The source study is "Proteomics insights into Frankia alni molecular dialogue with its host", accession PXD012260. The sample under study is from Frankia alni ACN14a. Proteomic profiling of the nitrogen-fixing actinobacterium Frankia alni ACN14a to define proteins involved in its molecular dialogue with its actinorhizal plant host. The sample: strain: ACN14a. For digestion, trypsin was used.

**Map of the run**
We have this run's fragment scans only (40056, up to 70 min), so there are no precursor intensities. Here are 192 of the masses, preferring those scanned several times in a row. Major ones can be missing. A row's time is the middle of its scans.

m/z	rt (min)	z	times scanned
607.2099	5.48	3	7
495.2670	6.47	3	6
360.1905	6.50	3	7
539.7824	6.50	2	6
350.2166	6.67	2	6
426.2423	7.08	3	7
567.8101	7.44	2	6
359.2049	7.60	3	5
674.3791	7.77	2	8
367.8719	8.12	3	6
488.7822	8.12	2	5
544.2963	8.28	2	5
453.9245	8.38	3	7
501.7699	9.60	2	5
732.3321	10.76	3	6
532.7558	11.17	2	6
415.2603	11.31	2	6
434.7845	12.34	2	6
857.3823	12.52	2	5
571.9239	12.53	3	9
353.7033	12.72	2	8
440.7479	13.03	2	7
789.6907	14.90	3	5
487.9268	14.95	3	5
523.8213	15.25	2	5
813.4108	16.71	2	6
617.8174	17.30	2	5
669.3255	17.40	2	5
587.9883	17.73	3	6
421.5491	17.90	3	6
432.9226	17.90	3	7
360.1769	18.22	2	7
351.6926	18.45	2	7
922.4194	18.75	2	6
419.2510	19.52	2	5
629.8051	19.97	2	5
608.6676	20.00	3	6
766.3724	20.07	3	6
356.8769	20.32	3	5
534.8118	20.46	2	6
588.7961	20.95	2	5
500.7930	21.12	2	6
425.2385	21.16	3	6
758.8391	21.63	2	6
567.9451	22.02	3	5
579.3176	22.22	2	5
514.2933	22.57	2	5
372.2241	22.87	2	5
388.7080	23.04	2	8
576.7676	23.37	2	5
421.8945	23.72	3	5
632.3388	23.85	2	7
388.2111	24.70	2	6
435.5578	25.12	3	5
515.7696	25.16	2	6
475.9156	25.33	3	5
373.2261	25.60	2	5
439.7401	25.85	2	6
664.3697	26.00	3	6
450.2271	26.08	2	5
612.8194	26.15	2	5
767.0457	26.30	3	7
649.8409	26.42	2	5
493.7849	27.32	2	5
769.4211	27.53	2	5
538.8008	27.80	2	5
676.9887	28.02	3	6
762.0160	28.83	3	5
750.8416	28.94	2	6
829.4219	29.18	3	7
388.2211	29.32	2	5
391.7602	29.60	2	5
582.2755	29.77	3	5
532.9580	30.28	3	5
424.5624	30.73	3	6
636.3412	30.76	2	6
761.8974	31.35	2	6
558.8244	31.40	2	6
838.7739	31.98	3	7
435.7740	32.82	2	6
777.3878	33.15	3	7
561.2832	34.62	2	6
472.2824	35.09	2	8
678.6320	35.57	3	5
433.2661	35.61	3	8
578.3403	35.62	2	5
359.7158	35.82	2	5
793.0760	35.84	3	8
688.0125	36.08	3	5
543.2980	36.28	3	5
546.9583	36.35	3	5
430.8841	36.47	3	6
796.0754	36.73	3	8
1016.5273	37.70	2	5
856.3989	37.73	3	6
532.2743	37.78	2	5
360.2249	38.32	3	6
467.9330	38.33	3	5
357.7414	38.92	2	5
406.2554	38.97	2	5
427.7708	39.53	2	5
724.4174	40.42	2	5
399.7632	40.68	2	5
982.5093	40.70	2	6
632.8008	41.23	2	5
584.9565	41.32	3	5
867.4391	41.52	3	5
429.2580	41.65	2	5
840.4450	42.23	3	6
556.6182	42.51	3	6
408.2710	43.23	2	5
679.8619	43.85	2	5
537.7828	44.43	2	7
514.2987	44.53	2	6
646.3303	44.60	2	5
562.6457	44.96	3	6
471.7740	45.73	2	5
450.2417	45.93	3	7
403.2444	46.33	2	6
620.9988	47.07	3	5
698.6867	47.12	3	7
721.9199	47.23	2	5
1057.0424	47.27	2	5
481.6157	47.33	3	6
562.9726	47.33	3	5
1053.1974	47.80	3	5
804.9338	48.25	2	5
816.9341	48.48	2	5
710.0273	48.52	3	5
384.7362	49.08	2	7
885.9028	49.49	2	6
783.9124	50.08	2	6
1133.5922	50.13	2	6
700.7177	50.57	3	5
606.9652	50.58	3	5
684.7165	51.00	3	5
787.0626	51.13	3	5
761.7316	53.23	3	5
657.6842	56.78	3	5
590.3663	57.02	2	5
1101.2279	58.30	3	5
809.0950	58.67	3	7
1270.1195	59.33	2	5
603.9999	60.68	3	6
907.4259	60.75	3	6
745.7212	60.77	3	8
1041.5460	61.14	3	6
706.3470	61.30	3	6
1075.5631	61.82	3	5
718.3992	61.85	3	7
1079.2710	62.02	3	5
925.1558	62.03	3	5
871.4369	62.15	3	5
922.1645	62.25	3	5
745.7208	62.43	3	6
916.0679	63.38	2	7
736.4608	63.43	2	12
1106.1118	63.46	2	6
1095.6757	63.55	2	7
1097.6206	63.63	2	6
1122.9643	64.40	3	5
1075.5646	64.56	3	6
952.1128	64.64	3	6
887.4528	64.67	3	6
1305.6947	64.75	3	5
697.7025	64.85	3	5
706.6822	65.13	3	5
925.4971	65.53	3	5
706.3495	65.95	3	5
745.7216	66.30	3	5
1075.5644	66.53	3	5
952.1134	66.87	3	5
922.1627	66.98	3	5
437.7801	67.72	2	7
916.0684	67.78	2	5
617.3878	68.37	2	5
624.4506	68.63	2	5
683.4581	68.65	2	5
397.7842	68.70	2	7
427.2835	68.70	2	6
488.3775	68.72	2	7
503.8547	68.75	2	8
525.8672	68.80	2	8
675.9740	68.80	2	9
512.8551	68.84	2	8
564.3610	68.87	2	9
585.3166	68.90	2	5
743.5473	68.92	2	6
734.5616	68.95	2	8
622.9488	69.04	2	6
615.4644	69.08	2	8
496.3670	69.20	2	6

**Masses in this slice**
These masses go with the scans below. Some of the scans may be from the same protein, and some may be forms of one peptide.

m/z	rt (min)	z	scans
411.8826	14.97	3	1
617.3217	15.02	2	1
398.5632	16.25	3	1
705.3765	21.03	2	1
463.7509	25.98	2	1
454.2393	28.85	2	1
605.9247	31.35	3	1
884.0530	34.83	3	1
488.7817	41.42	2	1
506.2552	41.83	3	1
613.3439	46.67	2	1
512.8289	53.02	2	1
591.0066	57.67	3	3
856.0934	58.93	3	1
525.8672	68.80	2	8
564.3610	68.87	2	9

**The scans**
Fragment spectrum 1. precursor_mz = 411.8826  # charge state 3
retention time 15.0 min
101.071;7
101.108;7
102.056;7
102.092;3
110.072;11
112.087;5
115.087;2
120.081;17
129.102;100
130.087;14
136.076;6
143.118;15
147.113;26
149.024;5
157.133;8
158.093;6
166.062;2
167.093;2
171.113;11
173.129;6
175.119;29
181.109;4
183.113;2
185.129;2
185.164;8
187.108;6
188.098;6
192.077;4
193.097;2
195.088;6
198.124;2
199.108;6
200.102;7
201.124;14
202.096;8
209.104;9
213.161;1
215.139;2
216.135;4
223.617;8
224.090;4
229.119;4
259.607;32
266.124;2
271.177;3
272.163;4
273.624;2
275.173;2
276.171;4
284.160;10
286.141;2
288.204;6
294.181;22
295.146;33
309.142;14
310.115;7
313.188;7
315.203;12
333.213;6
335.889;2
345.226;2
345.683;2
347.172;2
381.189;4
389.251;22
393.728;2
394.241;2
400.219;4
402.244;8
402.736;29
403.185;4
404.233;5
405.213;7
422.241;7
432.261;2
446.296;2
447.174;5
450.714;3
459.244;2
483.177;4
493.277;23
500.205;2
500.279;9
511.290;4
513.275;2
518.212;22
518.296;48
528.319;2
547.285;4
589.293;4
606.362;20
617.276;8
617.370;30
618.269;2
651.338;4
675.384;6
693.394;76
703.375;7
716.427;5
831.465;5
Call: AHGHDVVETIR
Assignment confidence: 99%
Not ruled out: none in contention
From: Formate dehydrogenase (C-terminal) (FRAAL2445, Q0RN02)
Labelled peaks:
imm E: 102.056
imm H: 110.072
imm R-17: 112.087
y1-17: 158.093
y1: 175.119
a2: 181.109
b4^2: 202.096
b2: 209.104
b5^2: 259.607
b3: 266.124
y2-17: 271.177
y2: 288.204
b6^2: 309.142
internal GHD: 310.115
y3: 389.251
b4: 403.185
internal HGHD: 447.174
b5-18: 500.205
y4-18: 500.279
y9^2: 513.275
b5: 518.212
y4: 518.296
b6: 617.276
y5: 617.370
y6: 716.427
y7: 831.465
Another precursor seems to contribute: KSIAQFK (2+), giving y1 147.113, b2 216.135, y2 294.181, y3 422.241, y4 493.277, b5 528.319, y5 606.362, b6 675.384, y6 693.394

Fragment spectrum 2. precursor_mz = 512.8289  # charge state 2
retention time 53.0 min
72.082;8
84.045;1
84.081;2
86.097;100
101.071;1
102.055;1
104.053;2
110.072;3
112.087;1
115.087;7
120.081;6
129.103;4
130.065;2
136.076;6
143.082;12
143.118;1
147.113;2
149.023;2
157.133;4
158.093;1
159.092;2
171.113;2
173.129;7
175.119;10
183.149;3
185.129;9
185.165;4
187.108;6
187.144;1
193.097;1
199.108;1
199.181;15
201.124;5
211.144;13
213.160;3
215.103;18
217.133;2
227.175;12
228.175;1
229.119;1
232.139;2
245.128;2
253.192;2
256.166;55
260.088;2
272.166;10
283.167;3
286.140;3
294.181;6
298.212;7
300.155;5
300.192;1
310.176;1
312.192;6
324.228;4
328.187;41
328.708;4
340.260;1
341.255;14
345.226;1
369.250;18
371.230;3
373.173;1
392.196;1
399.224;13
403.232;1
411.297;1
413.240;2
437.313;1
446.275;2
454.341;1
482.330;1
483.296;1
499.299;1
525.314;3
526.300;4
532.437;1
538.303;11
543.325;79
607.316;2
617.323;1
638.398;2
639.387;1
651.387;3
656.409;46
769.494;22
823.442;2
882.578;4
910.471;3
Call: AALILPTLGR
Assignment confidence: 99%
Not ruled out: none in contention
From: Formate dehydrogenase (C-terminal) (FRAAL2445, Q0RN02)
Labelled peaks:
imm L/I: 86.097
imm R-17: 112.087
a2: 115.087
b2: 143.082
internal LG-28: 143.118
internal AL-28: 157.133
y1-17: 158.093
internal LG: 171.113
y1: 175.119
internal LP-28: 183.149
internal AL: 185.129
internal PT: 199.108
internal LI-28: 199.181
internal LP: 211.144
internal LI: 227.175
y2: 232.139
b3: 256.166
y5^2: 272.166
internal ALI: 298.212
internal LPT: 312.192
internal ILP: 324.228
y6^2: 328.708
internal LIL: 340.260
a4: 341.255
y3: 345.226
b4: 369.250
internal ALIL: 411.297
internal LILP: 437.313
y4: 446.275
a5: 454.341
b5: 482.330
y5-18: 525.314
y5-17: 526.300
y5: 543.325
y6-18: 638.398
y6-17: 639.387
y6: 656.409
y7: 769.494
y8: 882.578
Another precursor seems to contribute: ISGDIPFFK (2+), giving y1 147.113, b2 201.124, y2 294.181, b4 373.173, y4 538.303, y5 651.387, y8 910.471

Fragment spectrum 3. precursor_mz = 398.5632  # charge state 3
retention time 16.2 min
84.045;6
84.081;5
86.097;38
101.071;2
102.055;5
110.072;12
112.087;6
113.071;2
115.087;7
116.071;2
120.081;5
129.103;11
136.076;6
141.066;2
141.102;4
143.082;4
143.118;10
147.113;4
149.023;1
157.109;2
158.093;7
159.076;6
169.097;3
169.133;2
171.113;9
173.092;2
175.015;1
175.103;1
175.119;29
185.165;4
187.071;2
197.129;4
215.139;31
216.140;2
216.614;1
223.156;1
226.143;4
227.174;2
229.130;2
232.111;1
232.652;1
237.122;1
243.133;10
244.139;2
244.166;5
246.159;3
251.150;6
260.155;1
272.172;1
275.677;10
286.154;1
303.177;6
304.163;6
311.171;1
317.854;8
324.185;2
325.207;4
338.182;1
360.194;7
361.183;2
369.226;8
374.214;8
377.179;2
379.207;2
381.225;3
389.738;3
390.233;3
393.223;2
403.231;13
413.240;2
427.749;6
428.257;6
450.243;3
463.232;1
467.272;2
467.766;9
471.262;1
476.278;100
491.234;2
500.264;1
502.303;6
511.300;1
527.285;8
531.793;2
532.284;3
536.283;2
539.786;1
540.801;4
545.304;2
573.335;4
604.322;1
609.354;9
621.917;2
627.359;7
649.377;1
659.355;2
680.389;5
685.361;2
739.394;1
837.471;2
Call: LEPARGPVAGAR
Assignment confidence: 99%
Not ruled out: none in contention
From: Formate dehydrogenase (C-terminal) (FRAAL2445, Q0RN02)
Labelled peaks:
imm E-18: 84.045
imm L/I: 86.097
imm E: 102.055
imm R-17: 112.087
internal PA-28: 141.102
internal VA-28: 143.118
y1-18: 157.109
y1-17: 158.093
internal PA: 169.097
internal PV-28: 169.133
internal VA: 171.113
y1: 175.119
internal PV: 197.129
a2: 215.139
a2+i: 216.140
y2-17: 229.130
b2: 243.133
y2: 246.159
y3-17: 286.154
y3: 303.177
b6-17^2: 304.163
y10^3: 317.854
y4: 374.214
y9^2: 427.749
y10-17^2: 467.766
y10^2: 476.278
y11-18^2: 531.793
y11-17^2: 532.284
y11^2: 540.801
y7: 627.359
y9-17: 837.471

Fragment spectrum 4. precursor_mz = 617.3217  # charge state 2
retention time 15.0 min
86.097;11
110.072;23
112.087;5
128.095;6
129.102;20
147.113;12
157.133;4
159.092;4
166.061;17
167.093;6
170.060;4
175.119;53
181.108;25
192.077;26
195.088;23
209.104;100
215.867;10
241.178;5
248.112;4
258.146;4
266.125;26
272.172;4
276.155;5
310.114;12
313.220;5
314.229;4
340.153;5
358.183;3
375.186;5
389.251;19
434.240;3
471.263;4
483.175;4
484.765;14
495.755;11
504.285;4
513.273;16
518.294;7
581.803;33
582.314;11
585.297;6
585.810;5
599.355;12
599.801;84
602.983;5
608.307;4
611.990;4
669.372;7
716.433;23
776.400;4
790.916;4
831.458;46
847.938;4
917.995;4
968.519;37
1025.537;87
The same neutral mass as scan 1, at another charge and at about the same time. The peaks in common include that scan's b2, b3, y1, y3, y4, y6, y7 and y9^2.
Call: AHGHDVVETIR
Assignment confidence: 99%
Not ruled out: none in contention
From: Formate dehydrogenase (C-terminal) (FRAAL2445, Q0RN02)
Labelled peaks:
imm L/I: 86.097
imm H: 110.072
imm R-17: 112.087
internal HG-28: 167.093
y1: 175.119
a2: 181.108
internal HG: 195.088
b2: 209.104
b3-18: 248.112
b3: 266.125
internal GHD: 310.114
y3: 389.251
y8^2: 484.765
y9^2: 513.273
y4: 518.294
y10^2: 581.803
y5-18: 599.355
y6: 716.433
y7: 831.458
y8: 968.519
y9: 1025.537

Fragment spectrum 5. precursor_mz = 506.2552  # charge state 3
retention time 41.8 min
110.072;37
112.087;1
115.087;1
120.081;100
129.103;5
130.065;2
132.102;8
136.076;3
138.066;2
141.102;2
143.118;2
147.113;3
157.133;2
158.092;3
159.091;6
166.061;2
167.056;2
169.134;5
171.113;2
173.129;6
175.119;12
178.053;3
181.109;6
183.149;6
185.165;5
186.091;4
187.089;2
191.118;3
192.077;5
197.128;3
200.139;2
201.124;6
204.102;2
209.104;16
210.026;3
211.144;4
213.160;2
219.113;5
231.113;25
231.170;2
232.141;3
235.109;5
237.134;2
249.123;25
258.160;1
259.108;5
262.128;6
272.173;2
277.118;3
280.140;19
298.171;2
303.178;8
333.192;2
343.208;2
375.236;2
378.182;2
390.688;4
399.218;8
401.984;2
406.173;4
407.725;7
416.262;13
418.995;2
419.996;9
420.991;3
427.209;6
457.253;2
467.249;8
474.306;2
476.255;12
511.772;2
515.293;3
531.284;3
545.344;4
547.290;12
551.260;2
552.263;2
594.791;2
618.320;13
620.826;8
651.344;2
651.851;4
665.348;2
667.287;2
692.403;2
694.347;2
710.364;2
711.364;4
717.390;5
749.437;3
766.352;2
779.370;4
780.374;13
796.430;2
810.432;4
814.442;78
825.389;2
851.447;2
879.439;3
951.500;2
Call: EFFAAHPVSDLAGR
Assignment confidence: 99%
Not ruled out: none in contention
From: Formate dehydrogenase (C-terminal) (FRAAL2445, Q0RN02)
Labelled peaks:
imm H: 110.072
imm R-17: 112.087
imm F: 120.081
y1-17: 158.092
internal PV-28: 169.134
y1: 175.119
internal AH-28: 181.109
internal FA-28: 191.118
internal PV: 197.128
internal AH: 209.104
internal FA: 219.113
y2: 232.141
a2: 249.123
b2-18: 259.108
b2: 277.118
internal AAH: 280.140
y3: 303.178
b3-18: 406.173
y8^2: 407.725
y4: 416.262
internal FAAH: 427.209
y9-18^2: 467.249
y9^2: 476.255
y10^2: 511.772
y5: 531.284
y11^2: 547.290
y6: 618.320
y12^2: 620.826
y7: 717.390
y8-18: 796.430
y8: 814.442
y9: 951.500

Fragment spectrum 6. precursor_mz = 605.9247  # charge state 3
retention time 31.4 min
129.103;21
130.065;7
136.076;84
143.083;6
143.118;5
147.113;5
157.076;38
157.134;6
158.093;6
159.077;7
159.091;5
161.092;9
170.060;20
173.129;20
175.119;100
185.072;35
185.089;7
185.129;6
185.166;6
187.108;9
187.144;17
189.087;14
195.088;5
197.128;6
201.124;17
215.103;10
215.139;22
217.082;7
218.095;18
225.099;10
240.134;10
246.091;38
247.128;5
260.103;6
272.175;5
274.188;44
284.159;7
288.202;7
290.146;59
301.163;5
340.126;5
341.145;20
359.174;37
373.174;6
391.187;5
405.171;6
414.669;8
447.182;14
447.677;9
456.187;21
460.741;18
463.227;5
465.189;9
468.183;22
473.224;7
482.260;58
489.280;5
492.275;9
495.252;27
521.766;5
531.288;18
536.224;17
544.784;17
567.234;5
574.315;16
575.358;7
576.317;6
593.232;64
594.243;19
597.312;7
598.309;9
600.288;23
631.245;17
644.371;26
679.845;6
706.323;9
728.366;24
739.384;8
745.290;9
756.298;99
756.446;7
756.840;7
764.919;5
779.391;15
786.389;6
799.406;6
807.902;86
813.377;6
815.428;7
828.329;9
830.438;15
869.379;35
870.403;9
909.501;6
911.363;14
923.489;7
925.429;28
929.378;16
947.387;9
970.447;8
Call: SHDQYNTTIYGMDDR
Assignment confidence: 99%
Not ruled out: none in contention
From: Formate dehydrogenase (C-terminal) (FRAAL2445, Q0RN02)
Labelled peaks:
imm Y: 136.076
y1-17: 158.093
y1: 175.119
b2: 225.099
y2: 290.146
b3: 340.126
y3: 405.171
b7-18^2: 414.669
b8-18^2: 465.189
b4: 468.183
y5: 593.232
b5: 631.245
b6: 745.290
y6: 756.298
b7-18: 828.329
y7: 869.379
b8-18: 929.378
b8: 947.387

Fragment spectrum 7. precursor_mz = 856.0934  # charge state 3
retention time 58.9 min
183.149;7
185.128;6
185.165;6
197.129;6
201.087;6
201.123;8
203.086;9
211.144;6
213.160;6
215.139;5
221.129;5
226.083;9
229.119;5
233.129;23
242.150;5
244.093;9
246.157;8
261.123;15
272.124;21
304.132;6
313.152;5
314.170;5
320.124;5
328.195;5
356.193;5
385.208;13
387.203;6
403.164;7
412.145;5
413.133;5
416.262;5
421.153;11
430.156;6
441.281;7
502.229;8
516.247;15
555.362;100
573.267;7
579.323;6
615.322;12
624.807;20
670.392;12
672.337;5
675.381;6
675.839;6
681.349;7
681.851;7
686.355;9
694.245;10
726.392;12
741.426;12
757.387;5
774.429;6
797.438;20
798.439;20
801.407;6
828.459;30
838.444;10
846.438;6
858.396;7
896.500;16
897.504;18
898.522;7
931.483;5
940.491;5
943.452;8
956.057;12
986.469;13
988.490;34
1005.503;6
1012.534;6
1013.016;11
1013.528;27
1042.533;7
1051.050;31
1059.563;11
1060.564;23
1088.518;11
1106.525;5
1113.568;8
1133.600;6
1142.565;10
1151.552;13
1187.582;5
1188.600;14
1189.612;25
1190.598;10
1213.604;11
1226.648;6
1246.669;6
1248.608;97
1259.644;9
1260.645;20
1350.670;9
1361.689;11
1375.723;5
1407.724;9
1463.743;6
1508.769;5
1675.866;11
Call: AAELMVADGFTVLPYC[Carbamidomethyl]SADPVLAR
Assignment confidence: 99%
Not ruled out: none in contention
From: Thiazole synthase (thiG, Q0RFM2)
Labelled peaks:
y2: 246.157
b3: 272.124
internal AEL: 314.170
internal DGF: 320.124
b4: 385.208
internal PYC[Carbamidomethyl]: 421.153
y4-17: 441.281
b5: 516.247
y5: 555.362
b6: 615.322
y11^2: 624.807
y6: 670.392
y12-18^2: 672.337
y12^2: 681.349
y12^2+i: 681.851
b7: 686.355
y7: 741.426
y8: 828.459
b9: 858.396
y9: 988.490
b11-18: 1088.518
b11: 1106.525
y10: 1151.552
b12-18: 1187.582
y11: 1248.608
y12: 1361.689
Another precursor seems to contribute: ENEIIAVWADELGPR (2+), giving b2 244.093, y7 757.387, y9 1042.533, y10 1113.568, y11 1226.648

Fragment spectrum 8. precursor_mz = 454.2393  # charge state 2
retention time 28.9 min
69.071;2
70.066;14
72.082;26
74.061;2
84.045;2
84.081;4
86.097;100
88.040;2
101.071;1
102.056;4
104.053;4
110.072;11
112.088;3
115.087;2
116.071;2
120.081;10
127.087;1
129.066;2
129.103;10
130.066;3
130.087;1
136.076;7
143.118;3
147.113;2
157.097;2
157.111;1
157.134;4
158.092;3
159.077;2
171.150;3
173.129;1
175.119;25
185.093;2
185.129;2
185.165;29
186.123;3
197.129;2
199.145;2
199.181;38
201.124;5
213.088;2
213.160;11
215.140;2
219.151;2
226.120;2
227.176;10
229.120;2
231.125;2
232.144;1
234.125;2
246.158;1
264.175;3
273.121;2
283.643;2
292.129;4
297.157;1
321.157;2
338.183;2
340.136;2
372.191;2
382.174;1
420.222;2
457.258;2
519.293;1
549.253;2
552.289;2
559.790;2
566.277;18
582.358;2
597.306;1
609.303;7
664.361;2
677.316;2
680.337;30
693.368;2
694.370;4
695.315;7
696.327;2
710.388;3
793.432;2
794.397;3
Call: IVEPMYR
Assignment confidence: 99%
Not ruled out: none in contention
From: Formate dehydrogenase (C-terminal) (FRAAL2445, Q0RN02)
Labelled peaks:
imm P: 70.066
imm V: 72.082
imm E-18: 84.045
imm L/I: 86.097
imm E: 102.056
imm M: 104.053
imm R-17: 112.088
imm Y: 136.076
y1-18: 157.111
y1-17: 158.092
y1: 175.119
a2: 185.165
internal VE-28: 201.124
b2: 213.160
internal VE: 229.120
y4^2: 283.643
y2-17: 321.157
y2: 338.183
y4-17: 549.253
b5-18: 552.289
y4: 566.277
y5-18: 677.316
y5: 695.315

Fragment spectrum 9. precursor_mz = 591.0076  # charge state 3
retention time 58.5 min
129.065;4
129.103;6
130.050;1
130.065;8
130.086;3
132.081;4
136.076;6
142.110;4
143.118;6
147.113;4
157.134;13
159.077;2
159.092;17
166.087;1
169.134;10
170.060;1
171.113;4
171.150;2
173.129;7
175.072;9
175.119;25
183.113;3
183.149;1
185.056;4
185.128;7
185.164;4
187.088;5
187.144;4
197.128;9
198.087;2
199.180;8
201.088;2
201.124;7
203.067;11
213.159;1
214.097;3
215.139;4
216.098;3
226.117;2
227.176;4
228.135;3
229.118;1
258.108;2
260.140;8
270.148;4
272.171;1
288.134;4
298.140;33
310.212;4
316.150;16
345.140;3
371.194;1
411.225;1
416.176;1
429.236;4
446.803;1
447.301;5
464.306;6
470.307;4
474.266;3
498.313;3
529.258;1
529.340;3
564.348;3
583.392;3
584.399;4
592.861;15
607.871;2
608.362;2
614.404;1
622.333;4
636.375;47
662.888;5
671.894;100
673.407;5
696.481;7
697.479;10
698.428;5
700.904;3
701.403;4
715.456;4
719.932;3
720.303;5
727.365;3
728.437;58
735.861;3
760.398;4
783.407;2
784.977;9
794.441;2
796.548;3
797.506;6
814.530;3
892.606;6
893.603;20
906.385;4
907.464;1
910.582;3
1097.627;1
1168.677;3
Call: DSLLASGAEIVTVALRR
Assignment confidence: 99%
Not ruled out: none in contention
From: Thiazole synthase (thiG, Q0RFM2)
Labelled peaks:
internal GA: 129.065
internal VA-28: 143.118
internal LA-28: 157.134
internal AS: 159.077
internal VA: 171.113
internal SL-28: 173.129
a2: 175.072
y1: 175.119
internal SL-18: 183.113
b2-18: 185.056
internal LA: 185.128
internal IV-28: 185.164
internal ASG-18: 198.087
internal LL-28: 199.180
internal AE: 201.088
internal SL: 201.124
b2: 203.067
internal IV: 213.159
internal ASG: 216.098
internal LL: 227.176
internal GAE: 258.108
b3-18: 298.140
b3: 316.150
internal SGAE: 345.140
internal GAEI: 371.194
b4-18: 411.225
b4: 429.236
y8^2: 464.306
y4-17: 498.313
y10^2: 564.348
y11^2: 592.861
y5: 614.404
y12^2: 636.375
y13-18^2: 662.888
y13^2: 671.894
y6-17: 698.428
y6: 715.456
y14^2: 728.437
y15^2: 784.977
y7-17: 797.506
y7: 814.530
y8-17: 910.582

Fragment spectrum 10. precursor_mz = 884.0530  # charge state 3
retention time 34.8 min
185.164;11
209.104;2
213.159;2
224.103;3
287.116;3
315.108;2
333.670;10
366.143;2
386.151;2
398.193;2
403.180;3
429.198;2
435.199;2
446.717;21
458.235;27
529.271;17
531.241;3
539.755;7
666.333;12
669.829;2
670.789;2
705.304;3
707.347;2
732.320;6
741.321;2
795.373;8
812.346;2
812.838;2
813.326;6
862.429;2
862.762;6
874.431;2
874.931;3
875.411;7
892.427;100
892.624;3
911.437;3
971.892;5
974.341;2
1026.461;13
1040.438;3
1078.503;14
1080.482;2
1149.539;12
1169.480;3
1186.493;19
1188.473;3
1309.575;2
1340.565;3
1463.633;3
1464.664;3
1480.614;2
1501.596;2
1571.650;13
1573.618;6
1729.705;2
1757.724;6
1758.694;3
Call: LVNQDHGFDC[Carbamidomethyl]PGC[Carbamidomethyl]AWPEHAPGER isolated at M+1
Assignment confidence: 99%
Not ruled out: none in contention
From: Formate dehydrogenase (C-terminal) (FRAAL2445, Q0RN02)
Labelled peaks:
a2: 185.164
internal HA: 209.104
b2: 213.159
y6^2: 333.670
internal PGC[Carbamidomethyl]A: 386.151
y7^2: 398.193
internal PEHA: 435.199
y8^2: 446.717
y4: 458.235
y5: 529.271
y9-17^2: 531.241
y9^2: 539.755
y6: 666.333
b12^2: 670.789
b6: 707.347
y13^2: 732.320
y7: 795.373
y14^2: 812.346
y8-17: 875.411
y8: 892.427
b8: 911.437
y17^2: 971.892
b9: 1026.461
y18^2: 1040.438
y9: 1078.503
y10: 1149.539
b10-17: 1169.480
b10: 1186.493
y11: 1309.575
b12: 1340.565
y13: 1463.633
b14: 1571.650
b15: 1757.724

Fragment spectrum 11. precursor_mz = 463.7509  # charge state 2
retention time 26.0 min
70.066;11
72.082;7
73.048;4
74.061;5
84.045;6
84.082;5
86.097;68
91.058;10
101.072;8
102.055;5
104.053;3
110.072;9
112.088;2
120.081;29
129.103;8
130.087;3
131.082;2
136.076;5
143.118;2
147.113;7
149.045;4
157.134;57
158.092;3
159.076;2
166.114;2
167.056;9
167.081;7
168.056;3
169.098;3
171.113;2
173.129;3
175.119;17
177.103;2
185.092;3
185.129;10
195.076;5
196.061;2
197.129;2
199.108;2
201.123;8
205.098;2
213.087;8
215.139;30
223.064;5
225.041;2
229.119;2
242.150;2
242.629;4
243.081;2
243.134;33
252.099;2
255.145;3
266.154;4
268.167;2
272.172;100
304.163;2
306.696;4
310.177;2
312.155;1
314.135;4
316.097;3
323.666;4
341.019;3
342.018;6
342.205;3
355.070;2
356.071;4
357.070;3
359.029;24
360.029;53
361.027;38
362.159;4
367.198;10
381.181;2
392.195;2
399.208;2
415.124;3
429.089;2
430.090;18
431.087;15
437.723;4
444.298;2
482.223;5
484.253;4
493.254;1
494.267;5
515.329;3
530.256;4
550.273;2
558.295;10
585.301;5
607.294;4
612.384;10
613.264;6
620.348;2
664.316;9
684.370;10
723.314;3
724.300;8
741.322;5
Call: LEVTPDPR
Assignment confidence: 98%
Not ruled out: none in contention
From: Thiazole synthase (thiG, Q0RFM2)
Labelled peaks:
imm P: 70.066
imm V: 72.082
imm T: 74.061
imm E-18: 84.045
imm L/I: 86.097
imm E: 102.055
imm R-17: 112.088
y1-17: 158.092
y1: 175.119
a2: 215.139
y4^2: 242.629
b2: 243.134
y2-17: 255.145
y2: 272.172
internal TPD: 314.135
b3: 342.205
y4: 484.253
y5: 585.301
y6: 684.370

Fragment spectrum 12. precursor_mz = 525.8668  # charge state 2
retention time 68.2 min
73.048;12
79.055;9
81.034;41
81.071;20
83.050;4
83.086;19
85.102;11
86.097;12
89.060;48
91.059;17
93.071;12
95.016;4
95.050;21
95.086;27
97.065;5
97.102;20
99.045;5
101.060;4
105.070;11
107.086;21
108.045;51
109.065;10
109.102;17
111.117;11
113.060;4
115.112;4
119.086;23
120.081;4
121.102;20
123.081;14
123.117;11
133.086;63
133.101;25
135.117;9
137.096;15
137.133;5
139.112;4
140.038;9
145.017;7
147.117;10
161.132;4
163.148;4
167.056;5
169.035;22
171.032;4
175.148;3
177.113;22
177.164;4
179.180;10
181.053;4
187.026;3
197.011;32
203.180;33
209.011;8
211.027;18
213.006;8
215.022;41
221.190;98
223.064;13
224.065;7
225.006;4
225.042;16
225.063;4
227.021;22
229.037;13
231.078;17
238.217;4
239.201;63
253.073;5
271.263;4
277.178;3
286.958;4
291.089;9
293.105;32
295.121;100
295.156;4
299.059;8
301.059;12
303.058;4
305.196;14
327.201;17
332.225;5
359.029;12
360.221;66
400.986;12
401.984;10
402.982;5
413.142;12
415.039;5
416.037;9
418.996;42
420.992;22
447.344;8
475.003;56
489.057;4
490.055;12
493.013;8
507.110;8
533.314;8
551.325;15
Call: no peptide assigned

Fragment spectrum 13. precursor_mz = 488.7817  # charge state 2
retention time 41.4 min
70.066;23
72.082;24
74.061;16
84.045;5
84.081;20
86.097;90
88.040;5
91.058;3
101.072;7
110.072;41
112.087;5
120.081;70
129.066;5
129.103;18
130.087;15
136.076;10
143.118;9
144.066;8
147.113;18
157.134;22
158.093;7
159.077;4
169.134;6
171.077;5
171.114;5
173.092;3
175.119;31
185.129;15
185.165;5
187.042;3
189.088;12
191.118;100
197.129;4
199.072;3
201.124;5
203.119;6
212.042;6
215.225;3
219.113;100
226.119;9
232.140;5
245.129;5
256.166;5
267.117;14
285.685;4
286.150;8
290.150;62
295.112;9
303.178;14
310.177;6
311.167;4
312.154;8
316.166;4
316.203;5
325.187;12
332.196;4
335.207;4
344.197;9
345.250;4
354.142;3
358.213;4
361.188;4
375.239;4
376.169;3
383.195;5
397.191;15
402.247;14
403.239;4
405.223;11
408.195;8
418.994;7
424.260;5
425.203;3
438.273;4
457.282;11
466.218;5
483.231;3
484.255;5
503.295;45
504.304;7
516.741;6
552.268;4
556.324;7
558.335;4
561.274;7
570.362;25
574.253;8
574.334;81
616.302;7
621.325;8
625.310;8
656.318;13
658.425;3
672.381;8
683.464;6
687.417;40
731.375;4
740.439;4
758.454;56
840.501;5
Call: AFALATVAGR
Assignment confidence: 99%
Not ruled out: none in contention
From: Thiazole synthase (thiG, Q0RFM2)
Labelled peaks:
imm V: 72.082
imm T: 74.061
imm L/I: 86.097
internal AG-28: 101.072
imm R-17: 112.087
imm F: 120.081
internal AG: 129.066
internal VA-28: 143.118
internal AL-28: 157.134
y1-17: 158.093
internal VA: 171.114
internal AT: 173.092
y1: 175.119
internal AL: 185.129
a2: 191.118
internal TV: 201.124
b2: 219.113
y2: 232.140
internal ALA: 256.166
y3-17: 286.150
b3: 290.150
y3: 303.178
internal FAL: 332.196
y7-18^2: 335.207
a4: 375.239
y4: 402.247
b4: 403.239
y5: 503.295
y6-18: 556.324
y6: 574.334
y7: 687.417
y8-18: 740.439
y8: 758.454

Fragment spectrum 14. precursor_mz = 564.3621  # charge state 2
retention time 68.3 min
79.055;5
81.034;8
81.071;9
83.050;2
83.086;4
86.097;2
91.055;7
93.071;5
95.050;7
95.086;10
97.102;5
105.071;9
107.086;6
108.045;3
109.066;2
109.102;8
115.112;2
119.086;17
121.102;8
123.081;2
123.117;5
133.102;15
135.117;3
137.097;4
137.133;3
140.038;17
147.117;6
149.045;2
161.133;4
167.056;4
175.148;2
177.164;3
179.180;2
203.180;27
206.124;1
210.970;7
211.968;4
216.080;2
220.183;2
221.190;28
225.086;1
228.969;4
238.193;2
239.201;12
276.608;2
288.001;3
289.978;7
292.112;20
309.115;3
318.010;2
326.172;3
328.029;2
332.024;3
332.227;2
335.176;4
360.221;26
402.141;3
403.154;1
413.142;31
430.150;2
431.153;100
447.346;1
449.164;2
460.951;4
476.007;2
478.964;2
Call: no reliable match

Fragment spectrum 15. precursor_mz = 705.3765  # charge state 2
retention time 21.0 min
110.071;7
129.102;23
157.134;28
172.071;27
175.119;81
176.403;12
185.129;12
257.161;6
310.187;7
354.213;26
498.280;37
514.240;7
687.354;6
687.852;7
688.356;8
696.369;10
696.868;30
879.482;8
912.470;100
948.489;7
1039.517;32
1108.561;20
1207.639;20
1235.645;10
Call: GNIGRPGAGVC[Carbamidomethyl]PVR
Assignment confidence: 90%
Not ruled out: none in contention
From: Formate dehydrogenase (C-terminal) (FRAAL2445, Q0RN02)
Labelled peaks:
b2: 172.071
y1: 175.119
a3: 257.161
y3-17: 354.213
b5: 498.280
y4-17: 514.240
y6: 687.354
prec-18^2: 696.369
prec-17^2: 696.868
b10: 879.482
y9: 912.470
b11: 1039.517
y11-17: 1108.561
a13: 1207.639
b13: 1235.645

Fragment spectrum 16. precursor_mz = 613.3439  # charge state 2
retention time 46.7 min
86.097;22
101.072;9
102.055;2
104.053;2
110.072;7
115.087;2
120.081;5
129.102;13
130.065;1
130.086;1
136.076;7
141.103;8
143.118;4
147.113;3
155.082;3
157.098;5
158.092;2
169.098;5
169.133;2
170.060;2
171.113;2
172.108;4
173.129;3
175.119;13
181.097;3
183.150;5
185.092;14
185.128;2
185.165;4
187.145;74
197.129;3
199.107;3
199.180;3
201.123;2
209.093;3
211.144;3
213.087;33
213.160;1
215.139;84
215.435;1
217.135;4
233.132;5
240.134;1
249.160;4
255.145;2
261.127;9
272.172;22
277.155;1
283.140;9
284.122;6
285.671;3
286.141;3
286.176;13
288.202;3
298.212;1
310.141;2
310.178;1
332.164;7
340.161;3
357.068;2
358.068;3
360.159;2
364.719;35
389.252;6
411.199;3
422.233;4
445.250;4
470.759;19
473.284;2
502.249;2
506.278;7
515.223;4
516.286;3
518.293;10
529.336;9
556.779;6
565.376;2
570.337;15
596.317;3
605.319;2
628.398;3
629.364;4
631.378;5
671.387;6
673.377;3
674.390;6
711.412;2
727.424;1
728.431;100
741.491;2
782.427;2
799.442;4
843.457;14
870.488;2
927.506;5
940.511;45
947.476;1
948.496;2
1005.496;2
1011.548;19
Call: TLAPDPIETLR
Assignment confidence: 99%
Not ruled out: none in contention
From: Thiazole synthase (thiG, Q0RFM2)
Labelled peaks:
imm L/I: 86.097
imm E: 102.055
internal AP-28: 141.103
y1-17: 158.092
internal AP: 169.098
y1: 175.119
internal PI-28: 183.150
internal PD-28: 185.092
internal LA: 185.128
a2: 187.145
b2-18: 197.129
internal PI: 211.144
internal PD: 213.087
b2: 215.139
internal APD: 284.122
b3: 286.176
y2: 288.202
internal PDP: 310.141
y6^2: 364.719
y3: 389.252
y7^2: 422.233
y8^2: 470.759
y9^2: 506.278
y4: 518.293
y5: 631.378
y6-17: 711.412
y6: 728.431
y7: 843.457
y8: 940.511
y9: 1011.548

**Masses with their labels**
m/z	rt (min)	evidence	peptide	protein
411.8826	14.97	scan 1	AHGHDVVETIR	Formate dehydrogenase (C-terminal) (Q0RN02)
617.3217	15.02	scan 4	AHGHDVVETIR	Formate dehydrogenase (C-terminal) (Q0RN02)
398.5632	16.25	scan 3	LEPARGPVAGAR	Formate dehydrogenase (C-terminal) (Q0RN02)
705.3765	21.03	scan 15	GNIGRPGAGVC[Carbamidomethyl]PVR	Formate dehydrogenase (C-terminal) (Q0RN02)
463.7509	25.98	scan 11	LEVTPDPR	thiG
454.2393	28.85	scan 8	IVEPMYR	Formate dehydrogenase (C-terminal) (Q0RN02)
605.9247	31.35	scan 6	SHDQYNTTIYGMDDR	Formate dehydrogenase (C-terminal) (Q0RN02)
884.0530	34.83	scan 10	LVNQDHGFDC[Carbamidomethyl]PGC[Carbamidomethyl]AWPEHAPGER isolated at M+1	Formate dehydrogenase (C-terminal) (Q0RN02)
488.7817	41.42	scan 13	AFALATVAGR	thiG
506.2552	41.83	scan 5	EFFAAHPVSDLAGR	Formate dehydrogenase (C-terminal) (Q0RN02)
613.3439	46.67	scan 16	TLAPDPIETLR	thiG
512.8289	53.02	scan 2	AALILPTLGR	Formate dehydrogenase (C-terminal) (Q0RN02)
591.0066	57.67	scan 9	DSLLASGAEIVTVALRR	thiG
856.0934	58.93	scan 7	AAELMVADGFTVLPYC[Carbamidomethyl]SADPVLAR	thiG
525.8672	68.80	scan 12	unknown	-
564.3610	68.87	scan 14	unknown	-

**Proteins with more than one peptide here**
- Scans 1, 2, 3, 4, 5, 6, 8, 10 and 15: 8 peptides of Formate dehydrogenase (C-terminal) (FRAAL2445, Q0RN02). These scans cover residues 52-74, 99-112, 123-129, 400-413, 449-459, 513-522, 660-674 and 763-774 of its 774 residues.
- Scans 7, 9, 11, 13 and 16: 5 peptides of Thiazole synthase (thiG, Q0RFM2). These scans cover residues 26-42, 94-136 and 217-226 of its 269 residues.